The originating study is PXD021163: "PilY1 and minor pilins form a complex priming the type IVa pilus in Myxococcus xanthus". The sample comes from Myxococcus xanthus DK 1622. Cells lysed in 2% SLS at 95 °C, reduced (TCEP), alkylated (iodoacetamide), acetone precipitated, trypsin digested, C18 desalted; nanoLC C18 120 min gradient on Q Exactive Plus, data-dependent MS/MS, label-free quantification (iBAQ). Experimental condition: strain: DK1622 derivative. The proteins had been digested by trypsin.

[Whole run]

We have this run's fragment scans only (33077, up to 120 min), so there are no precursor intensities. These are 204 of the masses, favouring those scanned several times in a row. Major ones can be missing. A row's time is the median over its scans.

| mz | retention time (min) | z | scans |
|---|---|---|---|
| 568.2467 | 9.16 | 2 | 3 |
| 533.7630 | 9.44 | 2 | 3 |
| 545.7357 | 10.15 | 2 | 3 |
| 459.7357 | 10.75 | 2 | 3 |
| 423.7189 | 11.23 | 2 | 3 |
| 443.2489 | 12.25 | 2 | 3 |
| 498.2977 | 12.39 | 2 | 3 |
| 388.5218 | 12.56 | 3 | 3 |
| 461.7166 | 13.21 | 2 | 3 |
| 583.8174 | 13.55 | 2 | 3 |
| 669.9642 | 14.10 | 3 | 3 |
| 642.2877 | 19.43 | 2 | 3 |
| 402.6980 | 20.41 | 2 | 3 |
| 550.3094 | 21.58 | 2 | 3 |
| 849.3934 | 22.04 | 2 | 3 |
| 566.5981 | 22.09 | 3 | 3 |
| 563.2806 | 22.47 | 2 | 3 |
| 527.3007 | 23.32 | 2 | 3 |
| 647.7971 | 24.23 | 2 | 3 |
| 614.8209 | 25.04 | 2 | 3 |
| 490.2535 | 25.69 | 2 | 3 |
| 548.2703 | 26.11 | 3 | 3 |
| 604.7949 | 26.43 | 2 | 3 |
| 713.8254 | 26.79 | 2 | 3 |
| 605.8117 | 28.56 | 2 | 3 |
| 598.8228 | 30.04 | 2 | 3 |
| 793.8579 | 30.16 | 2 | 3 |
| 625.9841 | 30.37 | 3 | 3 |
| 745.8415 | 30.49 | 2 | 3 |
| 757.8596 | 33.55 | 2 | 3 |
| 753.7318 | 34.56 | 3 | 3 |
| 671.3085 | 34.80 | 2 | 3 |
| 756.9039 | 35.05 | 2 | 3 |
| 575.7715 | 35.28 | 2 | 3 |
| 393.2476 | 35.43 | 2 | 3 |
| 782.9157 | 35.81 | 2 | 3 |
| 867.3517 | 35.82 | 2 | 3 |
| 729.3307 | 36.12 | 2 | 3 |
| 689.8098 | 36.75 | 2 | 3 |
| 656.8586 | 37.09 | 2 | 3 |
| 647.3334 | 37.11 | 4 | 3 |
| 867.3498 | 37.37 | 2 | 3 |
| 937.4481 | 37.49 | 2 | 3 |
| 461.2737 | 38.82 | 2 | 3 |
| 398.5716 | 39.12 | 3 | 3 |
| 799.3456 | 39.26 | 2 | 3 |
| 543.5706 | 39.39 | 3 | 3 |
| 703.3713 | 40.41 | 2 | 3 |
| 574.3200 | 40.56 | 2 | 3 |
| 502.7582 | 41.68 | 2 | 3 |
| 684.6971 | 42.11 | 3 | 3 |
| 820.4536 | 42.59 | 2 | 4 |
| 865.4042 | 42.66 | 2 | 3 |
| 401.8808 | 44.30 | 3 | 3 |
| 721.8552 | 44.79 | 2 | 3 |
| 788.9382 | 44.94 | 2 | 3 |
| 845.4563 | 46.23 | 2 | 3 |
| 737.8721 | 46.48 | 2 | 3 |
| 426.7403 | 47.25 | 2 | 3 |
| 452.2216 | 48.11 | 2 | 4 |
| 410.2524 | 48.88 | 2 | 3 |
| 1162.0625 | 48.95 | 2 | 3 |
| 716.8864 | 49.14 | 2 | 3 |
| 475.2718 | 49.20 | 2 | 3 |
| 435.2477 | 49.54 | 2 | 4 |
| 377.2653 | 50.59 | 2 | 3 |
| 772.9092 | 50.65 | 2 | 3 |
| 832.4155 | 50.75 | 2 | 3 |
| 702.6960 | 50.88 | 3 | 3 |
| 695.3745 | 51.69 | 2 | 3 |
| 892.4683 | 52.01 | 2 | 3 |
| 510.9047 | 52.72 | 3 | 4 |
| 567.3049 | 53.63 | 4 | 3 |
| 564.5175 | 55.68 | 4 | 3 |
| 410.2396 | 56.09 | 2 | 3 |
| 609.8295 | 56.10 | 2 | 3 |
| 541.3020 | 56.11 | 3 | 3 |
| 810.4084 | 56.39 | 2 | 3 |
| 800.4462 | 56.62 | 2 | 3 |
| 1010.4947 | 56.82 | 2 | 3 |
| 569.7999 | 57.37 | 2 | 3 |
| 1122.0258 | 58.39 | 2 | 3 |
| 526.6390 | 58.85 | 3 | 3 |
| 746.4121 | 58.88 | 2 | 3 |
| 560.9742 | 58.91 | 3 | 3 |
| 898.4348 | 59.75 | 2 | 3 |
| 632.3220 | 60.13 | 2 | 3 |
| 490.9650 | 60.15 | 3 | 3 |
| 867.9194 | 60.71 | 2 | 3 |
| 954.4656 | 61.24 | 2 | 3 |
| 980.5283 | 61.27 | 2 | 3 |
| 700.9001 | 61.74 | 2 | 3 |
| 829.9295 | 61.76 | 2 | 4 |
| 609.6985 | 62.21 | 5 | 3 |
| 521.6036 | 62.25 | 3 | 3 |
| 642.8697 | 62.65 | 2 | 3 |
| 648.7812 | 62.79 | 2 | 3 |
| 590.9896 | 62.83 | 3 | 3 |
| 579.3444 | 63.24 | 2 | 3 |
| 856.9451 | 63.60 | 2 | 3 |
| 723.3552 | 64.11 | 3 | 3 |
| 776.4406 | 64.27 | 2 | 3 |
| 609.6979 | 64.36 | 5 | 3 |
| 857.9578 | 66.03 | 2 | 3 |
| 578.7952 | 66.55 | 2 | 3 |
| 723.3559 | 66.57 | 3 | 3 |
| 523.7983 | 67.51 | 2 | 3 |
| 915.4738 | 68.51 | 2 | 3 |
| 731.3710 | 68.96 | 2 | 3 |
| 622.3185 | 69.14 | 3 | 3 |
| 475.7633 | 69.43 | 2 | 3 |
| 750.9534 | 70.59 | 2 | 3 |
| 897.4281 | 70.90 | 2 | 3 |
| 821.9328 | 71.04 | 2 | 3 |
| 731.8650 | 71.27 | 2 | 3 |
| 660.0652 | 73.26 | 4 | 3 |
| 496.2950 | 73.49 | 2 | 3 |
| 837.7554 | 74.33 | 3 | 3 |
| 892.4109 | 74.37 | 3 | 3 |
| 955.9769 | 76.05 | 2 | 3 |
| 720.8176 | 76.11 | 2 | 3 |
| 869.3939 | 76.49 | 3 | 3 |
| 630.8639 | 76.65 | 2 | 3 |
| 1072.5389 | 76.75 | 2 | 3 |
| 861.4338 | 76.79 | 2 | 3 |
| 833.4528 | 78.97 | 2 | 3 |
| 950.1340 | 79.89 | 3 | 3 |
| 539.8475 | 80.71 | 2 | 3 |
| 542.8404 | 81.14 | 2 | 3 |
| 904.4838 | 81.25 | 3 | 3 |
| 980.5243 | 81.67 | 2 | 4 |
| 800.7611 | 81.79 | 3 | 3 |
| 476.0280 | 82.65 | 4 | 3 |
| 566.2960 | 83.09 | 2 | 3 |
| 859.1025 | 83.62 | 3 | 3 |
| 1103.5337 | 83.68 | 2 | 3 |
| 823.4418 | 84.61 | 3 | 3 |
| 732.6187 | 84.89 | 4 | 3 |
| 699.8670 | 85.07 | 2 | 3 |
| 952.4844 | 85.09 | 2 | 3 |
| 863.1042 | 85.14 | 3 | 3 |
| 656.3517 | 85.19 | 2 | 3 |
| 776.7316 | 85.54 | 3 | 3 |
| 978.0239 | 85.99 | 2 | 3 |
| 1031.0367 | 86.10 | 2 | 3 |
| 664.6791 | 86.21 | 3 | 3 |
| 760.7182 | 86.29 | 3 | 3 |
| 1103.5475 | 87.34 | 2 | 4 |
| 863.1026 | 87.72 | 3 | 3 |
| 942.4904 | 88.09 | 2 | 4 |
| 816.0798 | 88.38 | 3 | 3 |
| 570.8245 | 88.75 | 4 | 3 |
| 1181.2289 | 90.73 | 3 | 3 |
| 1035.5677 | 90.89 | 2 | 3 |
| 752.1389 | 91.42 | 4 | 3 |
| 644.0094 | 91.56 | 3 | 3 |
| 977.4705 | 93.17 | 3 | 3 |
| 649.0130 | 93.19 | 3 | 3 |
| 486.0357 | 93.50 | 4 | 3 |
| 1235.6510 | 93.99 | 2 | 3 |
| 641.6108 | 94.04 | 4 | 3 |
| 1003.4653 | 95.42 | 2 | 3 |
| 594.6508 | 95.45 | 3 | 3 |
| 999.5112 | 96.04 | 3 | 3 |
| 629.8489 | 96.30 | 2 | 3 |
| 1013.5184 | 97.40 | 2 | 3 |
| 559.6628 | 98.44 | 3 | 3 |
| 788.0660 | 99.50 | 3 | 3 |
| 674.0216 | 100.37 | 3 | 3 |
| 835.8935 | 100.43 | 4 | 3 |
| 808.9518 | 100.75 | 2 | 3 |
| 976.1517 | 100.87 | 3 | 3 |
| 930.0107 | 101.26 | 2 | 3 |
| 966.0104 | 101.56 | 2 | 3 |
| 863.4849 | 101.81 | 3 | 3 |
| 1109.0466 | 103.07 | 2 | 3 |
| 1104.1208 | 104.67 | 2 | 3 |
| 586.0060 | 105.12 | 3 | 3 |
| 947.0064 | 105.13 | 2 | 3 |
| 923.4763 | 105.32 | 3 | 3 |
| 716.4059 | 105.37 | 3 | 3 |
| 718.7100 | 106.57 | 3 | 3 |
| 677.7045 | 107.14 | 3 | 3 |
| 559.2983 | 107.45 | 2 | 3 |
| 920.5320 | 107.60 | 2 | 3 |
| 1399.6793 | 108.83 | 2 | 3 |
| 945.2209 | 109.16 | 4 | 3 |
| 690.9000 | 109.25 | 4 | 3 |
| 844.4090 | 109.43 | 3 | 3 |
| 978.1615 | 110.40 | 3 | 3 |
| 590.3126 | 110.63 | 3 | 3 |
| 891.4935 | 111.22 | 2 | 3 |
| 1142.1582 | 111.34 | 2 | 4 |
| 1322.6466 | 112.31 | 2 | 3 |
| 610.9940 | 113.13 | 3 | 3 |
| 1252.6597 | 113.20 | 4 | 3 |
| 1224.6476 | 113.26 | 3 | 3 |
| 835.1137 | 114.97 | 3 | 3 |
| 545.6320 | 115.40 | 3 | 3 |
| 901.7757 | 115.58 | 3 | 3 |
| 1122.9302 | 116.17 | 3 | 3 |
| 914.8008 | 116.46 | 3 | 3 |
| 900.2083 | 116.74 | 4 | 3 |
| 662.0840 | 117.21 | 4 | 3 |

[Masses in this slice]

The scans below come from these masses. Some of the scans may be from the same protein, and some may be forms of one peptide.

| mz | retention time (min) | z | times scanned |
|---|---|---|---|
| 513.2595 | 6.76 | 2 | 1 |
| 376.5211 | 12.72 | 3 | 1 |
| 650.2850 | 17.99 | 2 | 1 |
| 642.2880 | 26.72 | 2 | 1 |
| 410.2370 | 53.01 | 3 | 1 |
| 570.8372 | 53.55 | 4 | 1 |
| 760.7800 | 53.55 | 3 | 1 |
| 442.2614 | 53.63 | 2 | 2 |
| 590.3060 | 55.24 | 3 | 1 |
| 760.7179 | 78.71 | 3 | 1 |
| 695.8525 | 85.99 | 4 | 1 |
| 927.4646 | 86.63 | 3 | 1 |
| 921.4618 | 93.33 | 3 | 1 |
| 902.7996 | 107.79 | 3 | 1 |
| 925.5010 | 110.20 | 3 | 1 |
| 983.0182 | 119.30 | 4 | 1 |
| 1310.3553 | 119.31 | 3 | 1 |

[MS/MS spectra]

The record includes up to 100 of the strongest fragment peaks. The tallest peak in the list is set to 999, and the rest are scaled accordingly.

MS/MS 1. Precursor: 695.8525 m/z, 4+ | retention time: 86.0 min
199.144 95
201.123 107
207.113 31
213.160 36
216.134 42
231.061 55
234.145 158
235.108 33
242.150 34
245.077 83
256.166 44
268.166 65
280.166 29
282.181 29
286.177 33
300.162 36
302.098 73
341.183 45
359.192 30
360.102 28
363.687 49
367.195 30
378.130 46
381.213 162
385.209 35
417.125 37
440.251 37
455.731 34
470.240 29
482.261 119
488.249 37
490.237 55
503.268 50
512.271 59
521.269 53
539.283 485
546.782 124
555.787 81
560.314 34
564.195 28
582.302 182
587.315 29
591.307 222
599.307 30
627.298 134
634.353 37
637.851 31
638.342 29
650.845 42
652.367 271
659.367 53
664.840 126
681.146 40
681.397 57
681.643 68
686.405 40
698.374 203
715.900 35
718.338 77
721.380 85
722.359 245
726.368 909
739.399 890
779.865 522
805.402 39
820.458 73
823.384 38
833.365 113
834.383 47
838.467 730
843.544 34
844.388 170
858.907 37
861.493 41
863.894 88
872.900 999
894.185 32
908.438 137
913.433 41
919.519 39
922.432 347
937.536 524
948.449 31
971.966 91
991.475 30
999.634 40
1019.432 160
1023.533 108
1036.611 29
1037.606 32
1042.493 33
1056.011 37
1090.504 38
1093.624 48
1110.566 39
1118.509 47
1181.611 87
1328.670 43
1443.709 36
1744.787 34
Assignments: y2 +SK = 234.145; y3 +F = 381.213; y4 +T = 482.261; y5 +G = 539.283; y6 +L = 652.367; y7 +S = 739.399; y8 +V = 838.467; y9 +V = 937.536; y10 +V = 1036.611; y11 +G = 1093.624; b4 = 490.237; b5 +H = 627.298; b6 +V = 726.368; b6++ = 363.687; b8++ +PS = 455.731; b9 +L = 1023.533; b9++ = 512.271; b10 +S = 1110.566; b10++ = 555.787; b11 +A = 1181.611; b11++ = 591.307; b12 +F = 1328.670; b12++ = 664.840; b13 +D = 1443.709; b13++ = 722.359; b14++ +D = 779.865; b15++ +E = 844.388; b16 +G = 1744.787; b16++ = 872.900; b17++ +V = 922.432; b18++ +V = 971.966; y2-H2O = 216.134; y5-H2O = 521.269; y6-H2O = 634.353; y7-H2O = 721.380; y8-H2O = 820.458; y9-H2O = 919.519; b7-H2O = 805.402; b9-H2O++ = 503.268; b10-H2O++ = 546.782; b11-H2O++ = 582.302; b16-H2O++ = 863.894; b17-H2O++ = 913.433; b20-H2O++ = 1056.011; a5 = 599.307; a6 = 698.374; internal VV = 199.144; internal SL = 201.123; internal FS-CO = 207.113; internal DD = 231.061; internal FS = 235.108; internal DE = 245.077; internal GVV = 256.166; internal VVS-H2O = 268.166; internal VVS = 286.177; internal DEG = 302.098; internal SLSA = 359.192; internal DDE = 360.102; internal FDD = 378.130; internal PSLS = 385.209; internal DDEG = 417.125; y10 13C = 1037.606
Match: FRGEHVPSLSAFDDEGVVVSLGTFSK
Confidence: very high
Protein: Aminotransferase, class I and II family protein (MXAN_0212, Q1DFS9)

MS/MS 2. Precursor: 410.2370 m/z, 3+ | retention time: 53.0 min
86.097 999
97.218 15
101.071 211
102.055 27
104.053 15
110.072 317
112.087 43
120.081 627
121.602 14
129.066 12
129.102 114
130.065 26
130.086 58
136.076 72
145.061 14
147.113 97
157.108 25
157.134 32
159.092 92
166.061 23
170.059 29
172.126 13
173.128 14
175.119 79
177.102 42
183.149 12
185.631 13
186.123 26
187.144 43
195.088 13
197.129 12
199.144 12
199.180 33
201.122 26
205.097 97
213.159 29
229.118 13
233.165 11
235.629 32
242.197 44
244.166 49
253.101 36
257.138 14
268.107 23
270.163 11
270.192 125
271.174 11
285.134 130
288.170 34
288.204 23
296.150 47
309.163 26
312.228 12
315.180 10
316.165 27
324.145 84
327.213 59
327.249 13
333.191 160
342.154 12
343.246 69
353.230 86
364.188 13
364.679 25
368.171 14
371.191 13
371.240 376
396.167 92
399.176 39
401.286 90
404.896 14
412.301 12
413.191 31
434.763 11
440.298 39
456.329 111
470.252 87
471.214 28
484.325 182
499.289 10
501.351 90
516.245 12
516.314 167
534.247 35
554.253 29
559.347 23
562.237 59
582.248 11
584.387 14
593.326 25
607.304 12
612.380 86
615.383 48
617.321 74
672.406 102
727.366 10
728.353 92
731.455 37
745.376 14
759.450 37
Assignments: y1 +K = 147.113; y2 +W = 333.191; y3 +H = 470.252; y3++ = 235.629; y4 +F = 617.321; y4++ = 309.163; y5 +Q = 745.376; b2 +RI = 270.192; b3 +T = 371.240; b3++ = 186.123; b4 +L = 484.325; b5 +Q = 612.380; b6 +F = 759.450; y1-H2O = 129.102; y1-NH3 = 130.086; y2-H2O = 315.180; y2-NH3 = 316.165; y5-NH3 = 728.353; y5-NH3++ = 364.679; b3-H2O = 353.230; a2 = 242.197; a3 = 343.246; a4 = 456.329; a5 = 584.387; a6 = 731.455; internal FH-CO = 257.138; internal FH = 285.134; internal HW-CO = 296.150; internal HW = 324.145; internal QFH = 413.191; internal FHW = 471.214; Imm-L/I = 86.097; Imm-Q = 101.071; Imm-H = 110.072; Imm-R-NH3 = 112.087; Imm-F = 120.081; Imm-W = 159.092
Match: RITLQFHWK
Confidence: very high
Protein: GNAT family N-acetyltransferase (MXAN_0316, Q1DFH7)

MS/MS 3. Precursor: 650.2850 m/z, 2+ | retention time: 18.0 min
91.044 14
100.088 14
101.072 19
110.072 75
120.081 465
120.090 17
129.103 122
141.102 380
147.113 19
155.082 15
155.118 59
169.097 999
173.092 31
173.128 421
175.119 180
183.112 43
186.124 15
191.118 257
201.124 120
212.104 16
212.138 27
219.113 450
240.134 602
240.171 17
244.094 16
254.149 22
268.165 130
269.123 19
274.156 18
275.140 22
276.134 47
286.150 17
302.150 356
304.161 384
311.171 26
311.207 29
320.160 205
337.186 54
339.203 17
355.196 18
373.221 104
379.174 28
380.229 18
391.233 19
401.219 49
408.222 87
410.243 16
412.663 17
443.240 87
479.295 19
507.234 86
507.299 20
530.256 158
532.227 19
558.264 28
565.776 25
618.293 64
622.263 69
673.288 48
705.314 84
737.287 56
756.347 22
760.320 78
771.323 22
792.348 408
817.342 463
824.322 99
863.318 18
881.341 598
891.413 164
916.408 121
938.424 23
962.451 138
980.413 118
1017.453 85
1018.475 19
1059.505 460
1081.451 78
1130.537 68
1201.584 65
Assignments: y1 +R = 175.119; y3 +GM(ox) = 379.174; y4 +Q = 507.234; y5 +D = 622.263; y6 +D = 737.287; y7 +S = 824.322; y7++ = 412.663; y8 +G = 881.341; y9 +V = 980.413; y10 +T = 1081.451; b2 +FA = 219.113; b3 +T = 320.160; y5-CH4SO = 558.264; y6-CH4SO = 673.288; y7-CH4SO = 760.320; y8-CH4SO = 817.342; y9-CH4SO = 916.408; y10-CH4SO = 1017.453; y10-H2O++ = 532.227; b3-H2O = 302.150; b4-H2O = 401.219; a2 = 191.118; Imm-Q = 101.072; Imm-F = 120.081
Match: FATVGSDDQGM(ox)R
Confidence: very high
Protein: Aminotransferase, class I and II family protein (MXAN_0212, Q1DFS9)

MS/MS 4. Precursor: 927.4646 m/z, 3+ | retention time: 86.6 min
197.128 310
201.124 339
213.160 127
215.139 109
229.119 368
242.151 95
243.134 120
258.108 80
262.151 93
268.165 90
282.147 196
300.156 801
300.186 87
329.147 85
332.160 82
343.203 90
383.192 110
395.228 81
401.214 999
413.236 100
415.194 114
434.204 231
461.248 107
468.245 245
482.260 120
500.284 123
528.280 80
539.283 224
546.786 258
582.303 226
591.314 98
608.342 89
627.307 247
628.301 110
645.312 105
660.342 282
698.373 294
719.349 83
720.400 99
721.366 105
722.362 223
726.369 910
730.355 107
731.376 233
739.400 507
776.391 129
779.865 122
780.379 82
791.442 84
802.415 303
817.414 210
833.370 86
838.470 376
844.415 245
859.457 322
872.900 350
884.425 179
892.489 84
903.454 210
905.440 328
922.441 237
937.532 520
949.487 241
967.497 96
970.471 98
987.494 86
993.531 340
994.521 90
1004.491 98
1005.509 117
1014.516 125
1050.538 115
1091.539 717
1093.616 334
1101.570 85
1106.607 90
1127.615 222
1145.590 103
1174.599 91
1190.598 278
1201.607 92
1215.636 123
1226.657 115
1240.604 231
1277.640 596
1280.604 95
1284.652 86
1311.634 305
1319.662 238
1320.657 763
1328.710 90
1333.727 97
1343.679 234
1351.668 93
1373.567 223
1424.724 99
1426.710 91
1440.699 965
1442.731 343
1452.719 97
Same neutral mass as scan 1, at another charge. Shared peaks include scan 1's b16++, b17++, y4, y5, y7, y8, y9 and y11.
Assignments: y4 = 482.260; y5 +G = 539.283; y7 +SL = 739.400; y8 +V = 838.470; y9 +V = 937.532; y11 +GV = 1093.616; y14 +DDE = 1452.719; b5 = 627.307; b6 +V = 726.369; b11++ = 591.314; b13++ +FD = 722.362; b14++ +D = 779.865; b16++ +EG = 872.900; b17++ +V = 922.441; y13-H2O = 1319.662; y13-NH3 = 1320.657; y13-H2O++ = 660.342; y19-H2O++ = 970.471; y23-H2O++ = 1201.607; b9-H2O = 1005.509; b10-H2O++ = 546.786; b11-H2O++ = 582.303; b12-NH3 = 1311.634; a6 = 698.373
Match: FRGEHVPSLSAFDDEGVVVSLGTFSK
Confidence: very high
Protein: Aminotransferase, class I and II family protein (MXAN_0212, Q1DFS9)

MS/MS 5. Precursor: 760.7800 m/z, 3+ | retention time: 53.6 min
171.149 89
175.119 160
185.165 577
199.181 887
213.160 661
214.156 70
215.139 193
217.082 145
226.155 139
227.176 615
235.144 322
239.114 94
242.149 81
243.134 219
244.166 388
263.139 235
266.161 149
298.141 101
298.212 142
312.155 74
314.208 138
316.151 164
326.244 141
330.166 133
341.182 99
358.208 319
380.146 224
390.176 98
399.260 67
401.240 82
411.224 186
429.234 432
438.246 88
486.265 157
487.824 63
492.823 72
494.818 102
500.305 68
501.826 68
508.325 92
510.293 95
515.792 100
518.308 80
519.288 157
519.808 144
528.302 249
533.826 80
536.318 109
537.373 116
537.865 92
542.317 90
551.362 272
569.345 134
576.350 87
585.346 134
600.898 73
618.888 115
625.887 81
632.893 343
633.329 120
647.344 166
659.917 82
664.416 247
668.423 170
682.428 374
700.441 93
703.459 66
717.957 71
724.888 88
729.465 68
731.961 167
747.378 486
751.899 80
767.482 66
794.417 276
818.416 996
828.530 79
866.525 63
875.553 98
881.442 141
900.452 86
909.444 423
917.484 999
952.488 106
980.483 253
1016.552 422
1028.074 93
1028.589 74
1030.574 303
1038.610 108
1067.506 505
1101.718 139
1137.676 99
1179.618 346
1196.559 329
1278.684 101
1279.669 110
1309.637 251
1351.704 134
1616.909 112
Assignments: y2 +PK = 244.166; y3 +N = 358.208; y4 +Q = 486.265; y5 +F = 633.329; y6 +N = 747.378; y7 +A = 818.416; y8 +V = 917.484; y9 +V = 1016.552; y10 +Y = 1179.618; y11 +V = 1278.684; y14 +PKL = 1616.909; b2 +LL = 227.176; b3 +A = 298.212; b4 +T = 399.260; b5 +H = 536.318; b6 +K = 664.416; b9++ +PKL = 501.826; b10 +V = 1101.718; b10++ = 551.362; b11++ +Y = 632.893; b12++ +V = 682.428; b13++ +V = 731.961; b14++ +A = 767.482; y2-H2O = 226.155; y3-NH3 = 341.182; y8-NH3 = 900.452; b5-H2O = 518.308; b9-H2O++ = 492.823; a2 = 199.181; a5 = 508.325; internal LV-CO = 185.165; internal LV = 213.160; internal VY-CO = 235.144; internal TH = 239.114; internal VY = 263.139; internal HK = 266.161; internal NFQ = 390.176; internal ATHK = 438.246; internal PKLVYV = 700.441
Match: LLATHKPKLVYVVANFQNPK
Confidence: very high
Protein: Aminotransferase, class I and II family protein (MXAN_0212, Q1DFS9)

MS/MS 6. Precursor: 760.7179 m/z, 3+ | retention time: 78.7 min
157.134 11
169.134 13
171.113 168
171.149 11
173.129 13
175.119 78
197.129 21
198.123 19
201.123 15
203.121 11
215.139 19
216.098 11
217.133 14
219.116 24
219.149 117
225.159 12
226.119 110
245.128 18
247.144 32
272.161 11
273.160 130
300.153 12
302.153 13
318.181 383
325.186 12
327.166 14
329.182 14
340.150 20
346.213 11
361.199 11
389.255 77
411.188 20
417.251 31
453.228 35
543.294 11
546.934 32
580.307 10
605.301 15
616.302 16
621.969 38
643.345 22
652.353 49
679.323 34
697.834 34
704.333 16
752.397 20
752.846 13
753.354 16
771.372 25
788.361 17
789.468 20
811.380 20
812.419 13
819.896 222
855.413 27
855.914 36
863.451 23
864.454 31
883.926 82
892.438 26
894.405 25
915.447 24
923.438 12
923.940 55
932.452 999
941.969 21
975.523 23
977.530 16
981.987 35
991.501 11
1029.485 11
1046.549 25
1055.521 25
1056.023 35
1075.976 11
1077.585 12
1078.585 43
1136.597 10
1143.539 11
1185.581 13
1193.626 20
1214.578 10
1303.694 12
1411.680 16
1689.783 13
Assignments: y1 +R = 175.119; y3 +FM = 453.228; y5 +PE = 679.323; y10++ = 616.302; y11++ +Y = 697.834; y12++ +F = 771.372; y13++ +P = 819.896; y14++ +A = 855.413; y15++ +G = 883.926; y16++ +P = 932.452; y17++ +V = 981.987; y18++ +F = 1055.521; b2 +VA = 171.113; b3 +F = 318.181; b4 +V = 417.251; y7-NH3 = 915.447; y8-NH3 = 1029.485; y9-NH3 = 1143.539; y10-NH3 = 1214.578; y13-NH3++ = 811.380; y16-H2O++ = 923.438; y16-NH3++ = 923.940; a4 = 389.255; internal VP-CO = 169.134; internal VP = 197.129; internal PF-CO = 217.133; internal FV-CO = 219.149; internal PGA = 226.119; internal PF = 245.128; internal FV = 247.144; internal VPGA = 325.186; y14++ 13C = 855.914; y18++ 13C = 1056.023
Match: VAFVPGAPFYANNPRPEFMR
Confidence: very high
Protein: Aminotransferase, class I and II family protein (MXAN_0212, Q1DFS9)

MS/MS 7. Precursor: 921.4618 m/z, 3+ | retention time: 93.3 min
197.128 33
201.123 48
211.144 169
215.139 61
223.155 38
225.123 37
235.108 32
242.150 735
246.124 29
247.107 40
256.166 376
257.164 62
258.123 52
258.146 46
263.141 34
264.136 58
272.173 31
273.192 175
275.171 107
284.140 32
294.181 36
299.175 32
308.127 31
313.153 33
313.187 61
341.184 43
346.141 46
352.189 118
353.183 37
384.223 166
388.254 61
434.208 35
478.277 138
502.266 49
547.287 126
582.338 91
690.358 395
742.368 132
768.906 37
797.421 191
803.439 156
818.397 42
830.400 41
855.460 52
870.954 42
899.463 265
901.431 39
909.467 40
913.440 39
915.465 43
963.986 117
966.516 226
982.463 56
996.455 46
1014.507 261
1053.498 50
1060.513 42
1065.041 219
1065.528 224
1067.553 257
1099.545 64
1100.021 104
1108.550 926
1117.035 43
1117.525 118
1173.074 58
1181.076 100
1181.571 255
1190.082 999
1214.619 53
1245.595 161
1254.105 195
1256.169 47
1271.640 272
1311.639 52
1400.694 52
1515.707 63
Assignments: y2 +QK = 275.171; y3 +L = 388.254; y5 +GH = 582.338; y6 +C(cam) = 742.368; y7 +I = 855.460; y12++ = 768.906; y13++ +G = 797.421; y14++ +F = 870.954; y15++ +G = 899.463; y16++ +E = 963.986; y17++ +T = 1014.507; y18++ +T = 1065.041; y19++ +S = 1108.550; y20++ +Y = 1190.082; y21++ +Q = 1254.105; b3 +AAL = 256.166; b4 +Q = 384.223; b5 +Y = 547.287; y2-NH3 = 258.146; y19-H2O++ = 1099.545; y20-H2O++ = 1181.076; y20-NH3++ = 1181.571; y21-NH3++ = 1245.595; b8-H2O = 818.397; precursor-H2O+++ = 915.465; internal PL = 211.144; internal LQ = 242.150; internal ALQ = 313.187
Match: AALQYSTTEGFGPLREWIC(cam)GHLQK
Confidence: very high
Protein: Aminotransferase, class I and II family protein (MXAN_0212, Q1DFS9)

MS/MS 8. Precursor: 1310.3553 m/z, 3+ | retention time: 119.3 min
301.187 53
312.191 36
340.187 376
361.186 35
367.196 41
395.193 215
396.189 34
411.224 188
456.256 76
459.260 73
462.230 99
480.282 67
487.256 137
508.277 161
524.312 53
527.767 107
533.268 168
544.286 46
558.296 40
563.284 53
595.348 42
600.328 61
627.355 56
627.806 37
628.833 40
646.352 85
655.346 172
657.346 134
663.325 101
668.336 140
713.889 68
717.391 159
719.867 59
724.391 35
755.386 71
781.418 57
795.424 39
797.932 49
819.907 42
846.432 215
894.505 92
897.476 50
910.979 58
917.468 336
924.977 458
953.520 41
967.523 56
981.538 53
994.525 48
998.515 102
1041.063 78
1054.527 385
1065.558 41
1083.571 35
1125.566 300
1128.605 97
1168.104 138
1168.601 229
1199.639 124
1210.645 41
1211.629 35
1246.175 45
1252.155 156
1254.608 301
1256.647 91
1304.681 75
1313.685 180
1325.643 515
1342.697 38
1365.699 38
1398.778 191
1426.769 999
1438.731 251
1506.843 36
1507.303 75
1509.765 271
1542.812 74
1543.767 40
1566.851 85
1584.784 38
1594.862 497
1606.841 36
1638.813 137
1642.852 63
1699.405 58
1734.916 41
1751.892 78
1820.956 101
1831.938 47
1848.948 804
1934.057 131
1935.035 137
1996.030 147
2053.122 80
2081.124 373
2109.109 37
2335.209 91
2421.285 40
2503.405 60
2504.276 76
Assignments: y3 +EGR = 361.186; y4 +T = 462.230; y5 +A = 533.268; y6 +L = 646.352; y7 +A = 717.391; y8 +E = 846.432; y9 +A = 917.468; y10 +H = 1054.527; y10++ = 527.767; y11 +A = 1125.566; y11++ = 563.284; y12 +E = 1254.608; y12++ = 627.806; y13 +A = 1325.643; y13++ = 663.325; y14 +I = 1438.731; y14++ = 719.867; y15 +A = 1509.765; y15++ = 755.386; y16 +E = 1638.813; y16++ = 819.907; y17 +L = 1751.892; y18 +P = 1848.948; y18++ = 924.977; y19 +F = 1996.030; y19++ = 998.515; y20 +L = 2109.109; y22 +PE = 2335.209; y22++ = 1168.104; y24++ +PA = 1252.155; y27++ +GGL = 1365.699; b4 = 456.256; b6 +PD = 668.336; b7 +I = 781.418; b8 +L = 894.505; b9 +S = 981.538; b10 +F = 1128.605; b11 +A = 1199.639; b11++ = 600.328; b12++ +G = 628.833; b13 +G = 1313.685; b13++ = 657.346; b14 +L = 1426.769; b14++ = 713.889; b16 +PA = 1594.862; b16++ = 797.932; b18 +PE = 1820.956; b18++ = 910.979; b19 +L = 1934.057; b19++ = 967.523; b20 +F = 2081.124; b20++ = 1041.063; b23++ +PLE = 1210.645; b24++ +A = 1246.175; b31++ = 1606.841; y18-NH3 = 1831.938; a14 = 1398.778; a20 = 2053.122; precursor-NH3+++ = 1304.681; internal PEL = 340.187; internal PAPE = 395.193; internal APEL = 411.224; internal PELF = 487.256; internal PAPEL = 508.277; internal PLEAIA = 595.348; internal PAPELF = 655.346; y22++ 13C = 1168.601
Match: VAERPDILSFAGGLPAPELFPLEAIAEAHAEALATEGR
Confidence: very high
Protein: Aminotransferase, class I and II family protein (MXAN_0212, Q1DFS9)

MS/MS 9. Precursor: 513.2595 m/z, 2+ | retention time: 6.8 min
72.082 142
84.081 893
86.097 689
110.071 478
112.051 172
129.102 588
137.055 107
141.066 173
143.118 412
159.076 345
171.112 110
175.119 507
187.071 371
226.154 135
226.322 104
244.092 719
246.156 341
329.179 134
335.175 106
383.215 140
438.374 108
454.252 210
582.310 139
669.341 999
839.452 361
Assignments: y1 +R = 175.119; y2 +A = 246.156; y3 +H = 383.215; y4 +A = 454.252; y5 +Q = 582.310; y6 +S = 669.341; y6++ = 335.175; y8 +GL = 839.452; b2 +GE = 187.071; b3 +G = 244.092; a2 = 159.076; internal GL-CO = 143.118; internal GL = 171.112; Imm-L/I = 86.097; Imm-H = 110.071
Match: GEGLSQAHAR
Confidence: very high
Protein: GNAT family N-acetyltransferase (MXAN_0316, Q1DFH7)

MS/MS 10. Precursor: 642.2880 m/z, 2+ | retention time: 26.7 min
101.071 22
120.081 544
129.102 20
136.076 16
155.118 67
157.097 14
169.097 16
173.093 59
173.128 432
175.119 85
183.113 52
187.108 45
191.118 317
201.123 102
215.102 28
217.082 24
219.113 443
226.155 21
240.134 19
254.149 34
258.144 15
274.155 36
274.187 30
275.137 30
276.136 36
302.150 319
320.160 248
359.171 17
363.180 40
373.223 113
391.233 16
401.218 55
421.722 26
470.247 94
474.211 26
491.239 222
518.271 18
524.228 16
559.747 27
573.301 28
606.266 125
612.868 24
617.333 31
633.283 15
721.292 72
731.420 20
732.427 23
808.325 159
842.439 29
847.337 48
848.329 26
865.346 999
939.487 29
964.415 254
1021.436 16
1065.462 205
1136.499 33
Relative to scan 3, the neutral mass is about 15.99 Da lighter. Recurring here: scan 3's b2, b3 and y1. Moved by the same mass: scan 3's y3 to 363.180, y4 to 491.239, y5 to 606.266, y6 to 721.292, y7 to 808.325.
Assignments: y1 +R = 175.119; y3 +GM = 363.180; y4 +Q = 491.239; y5 +D = 606.266; y6 +D = 721.292; y7 +S = 808.325; y8 +G = 865.346; y9 +V = 964.415; y10 +T = 1065.462; y11 +A = 1136.499; b2 +FA = 219.113; b3 +T = 320.160; y4-NH3 = 474.211; y8-H2O = 847.337; y10-H2O++ = 524.228; y11-H2O++ = 559.747; b3-H2O = 302.150; b4-H2O = 401.218; a2 = 191.118; precursor-H2O++ = 633.283; internal VG-CO = 129.102; internal VG = 157.097; internal AT = 173.093; internal TV-CO = 173.128; internal TV-H2O = 183.113; internal TV = 201.123; internal TVG-H2O = 240.134; internal TVG = 258.144; Imm-Q = 101.071; Imm-F = 120.081
Match: FATVGSDDQGMR
Confidence: very high
Protein: Aminotransferase, class I and II family protein (MXAN_0212, Q1DFS9)

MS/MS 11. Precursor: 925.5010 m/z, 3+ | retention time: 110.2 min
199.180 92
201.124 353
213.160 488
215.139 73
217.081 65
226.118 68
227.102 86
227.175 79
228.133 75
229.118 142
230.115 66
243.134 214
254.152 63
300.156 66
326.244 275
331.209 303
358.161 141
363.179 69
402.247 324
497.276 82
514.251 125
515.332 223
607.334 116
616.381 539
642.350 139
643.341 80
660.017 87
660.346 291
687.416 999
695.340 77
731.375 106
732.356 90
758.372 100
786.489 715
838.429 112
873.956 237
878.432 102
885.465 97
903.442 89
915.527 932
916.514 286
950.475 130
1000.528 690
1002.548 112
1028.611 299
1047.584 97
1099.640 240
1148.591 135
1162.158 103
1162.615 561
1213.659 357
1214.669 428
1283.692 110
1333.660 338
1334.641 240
Assignments: y3 +GVR = 331.209; y4 +A = 402.247; y5 +L = 515.332; y6 +T = 616.381; y7 +A = 687.416; y8 +V = 786.489; y9 +E = 915.527; y10 +L = 1028.611; y11 +A = 1099.640; y12 +D = 1214.669; b2 +VL = 213.160; b3 +L = 326.244; b10 = 1047.584; b11 +D = 1162.615; b16++ = 838.429; b17++ +A = 873.956; b24-H2O++ = 1213.659; internal LL-CO = 199.180; internal SL = 201.124; internal TL = 215.139; internal LL = 227.175; internal AGV = 228.133; internal LD = 229.118; internal LE = 243.134; internal LAD = 300.156; internal PTSLD = 514.251
Match: VLLVDDAHLADPTSLDALEVATLAGVR
Confidence: very high
Protein: non-specific serine/threonine protein kinase (HNV28_28790, A0A7Y4MU61)

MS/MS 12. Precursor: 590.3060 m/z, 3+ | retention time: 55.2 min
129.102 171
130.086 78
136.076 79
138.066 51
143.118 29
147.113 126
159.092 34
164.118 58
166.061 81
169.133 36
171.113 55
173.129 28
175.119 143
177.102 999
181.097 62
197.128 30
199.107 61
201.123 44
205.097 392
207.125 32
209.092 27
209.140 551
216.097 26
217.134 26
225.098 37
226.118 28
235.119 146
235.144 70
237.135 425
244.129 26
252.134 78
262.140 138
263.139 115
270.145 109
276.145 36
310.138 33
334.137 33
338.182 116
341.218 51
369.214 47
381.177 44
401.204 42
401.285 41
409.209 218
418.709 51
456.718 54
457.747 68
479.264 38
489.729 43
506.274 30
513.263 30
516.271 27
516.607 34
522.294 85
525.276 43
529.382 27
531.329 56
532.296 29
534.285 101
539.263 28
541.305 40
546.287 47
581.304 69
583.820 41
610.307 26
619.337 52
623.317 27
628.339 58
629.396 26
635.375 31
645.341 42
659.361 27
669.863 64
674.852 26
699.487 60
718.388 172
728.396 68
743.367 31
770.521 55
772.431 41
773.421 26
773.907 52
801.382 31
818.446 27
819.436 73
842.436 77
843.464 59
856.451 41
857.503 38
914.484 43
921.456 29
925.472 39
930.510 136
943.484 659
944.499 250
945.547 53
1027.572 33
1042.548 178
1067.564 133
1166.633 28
Assignments: y1 +K = 147.113; y2 +D = 262.140; y3 +F = 409.209; y4 +I = 522.294; y5 +L = 635.375; y6 +H = 772.431; y7 +A = 843.464; y8 +S = 930.510; y9 +H = 1067.564; y9++ = 534.285; y10 +V = 1166.633; y10++ = 583.820; y11++ +A = 619.337; y12++ +T = 669.863; y13++ +P = 718.388; y13+++ = 479.264; y15++ +FE = 856.451; b2 +GF = 205.097; b3 +E = 334.137; y1-H2O = 129.102; y1-NH3 = 130.086; y2-H2O = 244.129; y9-H2O++ = 525.276; y14-H2O++ = 773.907; a2 = 177.102; internal PTA-H2O = 252.134; internal PTA = 270.145; internal PTAV = 369.214; internal PTAVH = 506.274
Match: GFEPTAVHSAHLIFDK
Confidence: moderate
Next best: GFEPTAVHSAHLLFDK (very low)
Leucine and isoleucine cannot be told apart here.
Protein: GNAT family N-acetyltransferase (MXAN_0316, Q1DFH7)

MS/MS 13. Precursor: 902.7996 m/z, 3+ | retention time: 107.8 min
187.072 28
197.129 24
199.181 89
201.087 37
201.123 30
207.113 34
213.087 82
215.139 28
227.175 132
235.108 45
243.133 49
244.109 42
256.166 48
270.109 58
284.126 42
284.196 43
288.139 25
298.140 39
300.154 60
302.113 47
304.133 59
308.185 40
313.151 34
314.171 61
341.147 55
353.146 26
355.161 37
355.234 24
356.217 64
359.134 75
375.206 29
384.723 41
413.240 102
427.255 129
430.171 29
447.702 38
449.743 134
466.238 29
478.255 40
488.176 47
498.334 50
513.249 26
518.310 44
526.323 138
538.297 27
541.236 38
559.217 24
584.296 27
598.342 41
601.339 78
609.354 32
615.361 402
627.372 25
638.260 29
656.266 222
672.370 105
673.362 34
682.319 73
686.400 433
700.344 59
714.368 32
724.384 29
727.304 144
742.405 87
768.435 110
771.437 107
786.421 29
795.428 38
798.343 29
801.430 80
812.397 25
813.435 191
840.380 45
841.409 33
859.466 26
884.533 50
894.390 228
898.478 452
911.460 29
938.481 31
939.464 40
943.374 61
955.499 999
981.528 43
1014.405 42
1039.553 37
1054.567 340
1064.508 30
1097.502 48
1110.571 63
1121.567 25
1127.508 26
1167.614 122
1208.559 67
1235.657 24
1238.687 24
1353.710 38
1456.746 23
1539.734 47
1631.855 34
Assignments: y4 = 518.310; y5 +P = 615.361; y5++ = 308.185; y6 +A = 686.400; y7 +D = 801.430; y8 +P = 898.478; y8++ = 449.743; y9 +G = 955.499; y9++ = 478.255; y10 +V = 1054.567; y12 +AL = 1238.687; y13 +D = 1353.710; b2 +IL = 227.175; b3 +E = 356.217; b4 +A = 427.255; b5 +V = 526.323; b6 +T = 627.372; b7 +D = 742.405; b8 +A = 813.435; b10 +PA = 981.528; b11 +E = 1110.571; b15 = 1539.734; y9-NH3 = 938.481; b7-H2O = 724.384; b8-H2O = 795.428; a2 = 199.181; internal DA = 187.072; internal EA = 201.087; internal VT = 201.123; internal PD = 213.087; internal LE-CO = 215.139; internal LE = 243.133; internal GW = 244.109; internal GPD = 270.109; internal DAP = 284.126; internal ALV = 284.196; internal PAE = 298.140; internal EAV = 300.154; internal WD = 302.113; internal LEA = 314.171; internal GPDA = 341.147; internal DAPA = 355.161; internal GWD = 359.134; internal LEAV = 413.240; internal GWDA = 430.171; internal EGWD = 488.176; internal PAEGWD = 656.266
Match: ILEAVTDAPAEGWDALVGPDAPPFVR
Confidence: very high
Protein: GNAT family N-acetyltransferase (MXAN_0316, Q1DFH7)

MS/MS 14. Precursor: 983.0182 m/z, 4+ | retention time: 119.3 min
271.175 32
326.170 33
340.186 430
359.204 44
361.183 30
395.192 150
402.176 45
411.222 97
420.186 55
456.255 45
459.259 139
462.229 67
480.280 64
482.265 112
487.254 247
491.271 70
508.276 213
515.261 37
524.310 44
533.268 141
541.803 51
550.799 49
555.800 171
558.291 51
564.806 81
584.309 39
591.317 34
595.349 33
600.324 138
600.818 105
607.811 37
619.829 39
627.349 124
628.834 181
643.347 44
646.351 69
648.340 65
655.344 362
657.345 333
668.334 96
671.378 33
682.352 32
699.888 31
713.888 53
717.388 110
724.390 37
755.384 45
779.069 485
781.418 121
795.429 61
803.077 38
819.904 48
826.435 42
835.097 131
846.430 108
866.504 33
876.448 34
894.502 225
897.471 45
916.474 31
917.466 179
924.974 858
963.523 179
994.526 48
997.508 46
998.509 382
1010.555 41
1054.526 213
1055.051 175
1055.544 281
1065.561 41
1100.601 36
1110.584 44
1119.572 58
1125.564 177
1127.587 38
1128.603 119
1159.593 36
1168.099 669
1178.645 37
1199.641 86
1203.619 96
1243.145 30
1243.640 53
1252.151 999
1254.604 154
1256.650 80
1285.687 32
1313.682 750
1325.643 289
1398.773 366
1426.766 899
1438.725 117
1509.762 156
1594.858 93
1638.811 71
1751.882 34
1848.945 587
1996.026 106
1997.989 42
Same neutral mass as scan 8, at another charge and at about the same time. Shared peaks include scan 8's y16++, y17, y18, y18++, y19, y19++, y22++ and y24++.
Assignments: y3 +EGR = 361.183; y4 +T = 462.229; y5 +A = 533.268; y6 +L = 646.351; y7 +A = 717.388; y8 +E = 846.430; y9 +A = 917.466; y10 +H = 1054.526; y11 +A = 1125.564; y12 +E = 1254.604; y13 +A = 1325.643; y14 +I = 1438.725; y15 +A = 1509.762; y15++ = 755.384; y16 +E = 1638.811; y16++ = 819.904; y17 +L = 1751.882; y17++ = 876.448; y18 +P = 1848.945; y18++ = 924.974; y19 +F = 1996.026; y19++ = 998.509; y20++ +L = 1055.051; y21++ +E = 1119.572; y22++ +P = 1168.099; y22+++ = 779.069; y23++ +A = 1203.619; y24++ +P = 1252.151; y24+++ = 835.097; b4 = 456.255; b6 +PD = 668.334; b7 +I = 781.418; b8 +L = 894.502; b9++ +S = 491.271; b10 +F = 1128.603; b10++ = 564.806; b11 +A = 1199.641; b11++ = 600.324; b12++ +G = 628.834; b13 +G = 1313.682; b13++ = 657.345; b14 +L = 1426.766; b14++ = 713.888; b16 +PA = 1594.858; y5-H2O = 515.261; y22-NH3++ = 1159.593; y24-H2O++ = 1243.145; y24-NH3++ = 1243.640; b9-H2O = 963.523; b9-H2O++ = 482.265; b10-H2O = 1110.584; b10-H2O++ = 555.800; b11-H2O++ = 591.317; b12-H2O++ = 619.829; b13-H2O++ = 648.340; a8 = 866.504; a10 = 1100.601; a13 = 1285.687; a14 = 1398.773; internal PDI = 326.170; internal PEL = 340.186; internal PAPE = 395.192; internal APEL = 411.222; internal PELF = 487.254; internal PAPEL = 508.276; internal PLEAI = 524.310; internal PELFP = 584.309; internal PAPELF = 655.344; y20++ 13C = 1055.544
Match: VAERPDILSFAGGLPAPELFPLEAIAEAHAEALATEGR
Confidence: very high
Protein: Aminotransferase, class I and II family protein (MXAN_0212, Q1DFS9)

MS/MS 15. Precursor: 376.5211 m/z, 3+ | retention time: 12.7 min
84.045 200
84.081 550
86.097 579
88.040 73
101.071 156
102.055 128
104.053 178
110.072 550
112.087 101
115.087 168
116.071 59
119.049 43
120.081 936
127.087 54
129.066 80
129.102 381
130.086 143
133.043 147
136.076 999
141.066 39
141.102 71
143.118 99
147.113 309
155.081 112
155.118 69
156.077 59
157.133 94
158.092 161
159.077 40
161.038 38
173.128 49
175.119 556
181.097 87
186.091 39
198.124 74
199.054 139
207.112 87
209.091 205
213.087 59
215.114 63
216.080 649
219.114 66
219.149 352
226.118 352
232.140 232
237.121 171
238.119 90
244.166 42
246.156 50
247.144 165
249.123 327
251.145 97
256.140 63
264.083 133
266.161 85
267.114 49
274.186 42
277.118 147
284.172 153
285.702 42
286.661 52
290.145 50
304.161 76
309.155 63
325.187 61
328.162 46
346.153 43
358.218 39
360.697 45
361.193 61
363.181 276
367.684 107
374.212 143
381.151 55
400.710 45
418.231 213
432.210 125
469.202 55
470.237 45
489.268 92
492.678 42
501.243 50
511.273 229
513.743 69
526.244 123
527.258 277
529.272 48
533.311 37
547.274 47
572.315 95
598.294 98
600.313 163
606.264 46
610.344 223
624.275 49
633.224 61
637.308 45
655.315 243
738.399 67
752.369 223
Assignments: y1 +K = 147.113; y2 +H = 284.172; y3++ +E = 207.112; y4 +G = 470.237; y5 +G = 527.258; y6 +A = 598.294; y7 +G = 655.315; y7++ = 328.162; y8 +P = 752.369; b2 +VF = 247.144; y1-H2O = 129.102; y1-NH3 = 130.086; y2-H2O = 266.161; y7-H2O = 637.308; y8-H2O++ = 367.684; a2 = 219.149; internal PGA = 226.118; internal GGEH = 381.151; internal PGAGGE = 469.202; Imm-E-H2O = 84.045; Imm-K-NH3 = 84.081; Imm-E = 102.055; Imm-H = 110.072; Imm-F = 120.081
Match: VFEPGAGGEHK
Confidence: very high
Protein: GNAT family N-acetyltransferase (MXAN_0316, Q1DFH7)

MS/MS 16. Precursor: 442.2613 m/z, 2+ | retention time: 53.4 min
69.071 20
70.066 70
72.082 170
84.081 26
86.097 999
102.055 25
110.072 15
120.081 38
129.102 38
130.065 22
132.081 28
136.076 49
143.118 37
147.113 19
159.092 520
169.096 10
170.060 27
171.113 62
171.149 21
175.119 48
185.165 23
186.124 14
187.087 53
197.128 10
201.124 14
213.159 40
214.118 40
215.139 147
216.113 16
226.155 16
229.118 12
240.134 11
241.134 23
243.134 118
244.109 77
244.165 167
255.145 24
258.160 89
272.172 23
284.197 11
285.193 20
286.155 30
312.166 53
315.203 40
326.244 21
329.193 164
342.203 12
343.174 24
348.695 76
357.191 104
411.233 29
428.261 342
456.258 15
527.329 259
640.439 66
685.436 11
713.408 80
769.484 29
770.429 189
Assignments: y1 +R = 175.119; y2 +P = 272.172; y3 +G = 329.193; y4 +V = 428.261; y5 +V = 527.329; y6 +W = 713.408; y7 +G = 770.429; b2 +LG = 171.113; b3 +W = 357.191; b4 +V = 456.258; y2-NH3 = 255.145; y3-NH3 = 312.166; y4-NH3 = 411.233; y6-NH3++ = 348.695; a2 = 143.118; internal GW-CO = 216.113; internal GW = 244.109; internal WV-CO = 258.160; internal WV = 286.155; internal GWV = 343.174; Imm-P = 70.066; Imm-V = 72.082; Imm-L/I = 86.097; Imm-W = 159.092
Match: LGWVVGPR
Confidence: very high
Protein: Aminotransferase, class I and II family protein (MXAN_0212, Q1DFS9)

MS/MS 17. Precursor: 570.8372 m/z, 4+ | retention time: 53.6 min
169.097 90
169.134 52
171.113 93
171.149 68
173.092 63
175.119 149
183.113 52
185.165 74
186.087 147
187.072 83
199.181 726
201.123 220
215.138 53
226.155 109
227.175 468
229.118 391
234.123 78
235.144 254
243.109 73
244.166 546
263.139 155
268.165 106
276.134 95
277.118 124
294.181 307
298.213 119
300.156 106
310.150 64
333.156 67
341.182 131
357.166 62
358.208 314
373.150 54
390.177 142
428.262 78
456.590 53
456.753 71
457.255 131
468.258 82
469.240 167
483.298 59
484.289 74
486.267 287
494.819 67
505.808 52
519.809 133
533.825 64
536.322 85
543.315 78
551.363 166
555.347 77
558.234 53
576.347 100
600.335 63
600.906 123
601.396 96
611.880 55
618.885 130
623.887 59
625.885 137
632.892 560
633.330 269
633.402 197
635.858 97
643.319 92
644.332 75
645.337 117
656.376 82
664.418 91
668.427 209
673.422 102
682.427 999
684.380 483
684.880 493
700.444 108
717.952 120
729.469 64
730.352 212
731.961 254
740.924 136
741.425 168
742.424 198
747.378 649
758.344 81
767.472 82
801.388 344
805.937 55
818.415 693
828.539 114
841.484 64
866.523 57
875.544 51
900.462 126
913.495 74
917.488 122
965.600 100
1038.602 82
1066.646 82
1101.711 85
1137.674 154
The same neutral mass as scan 5, at another charge and at about the same time. Shared peaks include that scan's b13++, y2, y3, y4, y5, y6, y7 and y8.
Assignments: y2 +PK = 244.166; y3 +N = 358.208; y4 +Q = 486.267; y5 +F = 633.330; y6 +N = 747.378; y7 +A = 818.415; y8 +V = 917.488; b2 +LL = 227.175; b3 +A = 298.213; b5 +TH = 536.322; b6 +K = 664.418; b10 = 1101.711; b10++ = 551.363; b11++ +Y = 632.892; b12++ +V = 682.427; b13++ +V = 731.961; y2-H2O = 226.155; y3-NH3 = 341.182; y4-H2O = 468.258; y4-NH3 = 469.240; y6-NH3 = 730.352; y7-NH3 = 801.388; y8-NH3 = 900.462; b11-H2O++ = 623.887; b12-H2O++ = 673.422; a2 = 199.181; internal VA = 171.113; internal AT = 173.092; internal AN = 186.087; internal VY-CO = 235.144; internal QN = 243.109; internal VY = 263.139; internal FQ = 276.134; internal ATH = 310.150; internal ANF = 333.156; internal NFQ = 390.177; internal PKLVYV = 700.444
Match: LLATHKPKLVYVVANFQNPK
Confidence: very high
Protein: Aminotransferase, class I and II family protein (MXAN_0212, Q1DFS9)

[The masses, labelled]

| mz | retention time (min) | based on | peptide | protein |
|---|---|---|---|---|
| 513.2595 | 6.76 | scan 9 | GEGLSQAHAR | GNAT family N-acetyltransferase (Q1DFH7) |
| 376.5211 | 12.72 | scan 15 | VFEPGAGGEHK | GNAT family N-acetyltransferase (Q1DFH7) |
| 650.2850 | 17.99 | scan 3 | FATVGSDDQGM(ox)R | Aminotransferase, class I and II family protein (Q1DFS9) |
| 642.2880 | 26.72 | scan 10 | FATVGSDDQGMR | Aminotransferase, class I and II family protein (Q1DFS9) |
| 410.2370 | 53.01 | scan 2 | RITLQFHWK | GNAT family N-acetyltransferase (Q1DFH7) |
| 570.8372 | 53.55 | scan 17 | LLATHKPKLVYVVANFQNPK | Aminotransferase, class I and II family protein (Q1DFS9) |
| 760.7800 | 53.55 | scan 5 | LLATHKPKLVYVVANFQNPK | Aminotransferase, class I and II family protein (Q1DFS9) |
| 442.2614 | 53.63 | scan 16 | LGWVVGPR | Aminotransferase, class I and II family protein (Q1DFS9) |
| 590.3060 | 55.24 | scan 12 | GFEPTAVHSAHLIFDK (I or L uncertain) | GNAT family N-acetyltransferase (Q1DFH7) |
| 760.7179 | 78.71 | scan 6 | VAFVPGAPFYANNPRPEFMR | Aminotransferase, class I and II family protein (Q1DFS9) |
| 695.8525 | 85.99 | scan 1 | FRGEHVPSLSAFDDEGVVVSLGTFSK | Aminotransferase, class I and II family protein (Q1DFS9) |
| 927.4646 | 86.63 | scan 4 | FRGEHVPSLSAFDDEGVVVSLGTFSK | Aminotransferase, class I and II family protein (Q1DFS9) |
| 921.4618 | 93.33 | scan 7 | AALQYSTTEGFGPLREWIC(cam)GHLQK | Aminotransferase, class I and II family protein (Q1DFS9) |
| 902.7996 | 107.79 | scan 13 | ILEAVTDAPAEGWDALVGPDAPPFVR | GNAT family N-acetyltransferase (Q1DFH7) |
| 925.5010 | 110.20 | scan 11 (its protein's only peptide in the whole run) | VLLVDDAHLADPTSLDALEVATLAGVR | non-specific serine/threonine protein kinase (A0A7Y4MU61) (rests on one peptide) |
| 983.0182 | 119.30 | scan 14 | VAERPDILSFAGGLPAPELFPLEAIAEAHAEALATEGR | Aminotransferase, class I and II family protein (Q1DFS9) |
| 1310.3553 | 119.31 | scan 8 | VAERPDILSFAGGLPAPELFPLEAIAEAHAEALATEGR | Aminotransferase, class I and II family protein (Q1DFS9) |

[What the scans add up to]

- Scans 1, 3, 4, 5, 6, 7, 8, 10, 14, 16 and 17: 7 peptides of Aminotransferase, class I and II family protein (MXAN_0212, Q1DFS9). These scans cover residues 36-97, 152-163, 170-189, 223-248, 256-263 and 360-379 of its 406 residues.
- Scans 2, 9, 12, 13 and 15: 5 peptides of GNAT family N-acetyltransferase (MXAN_0316, Q1DFH7). These scans cover residues 11-36, 171-179, 220-229, 323-333 and 337-352 of its 399 residues.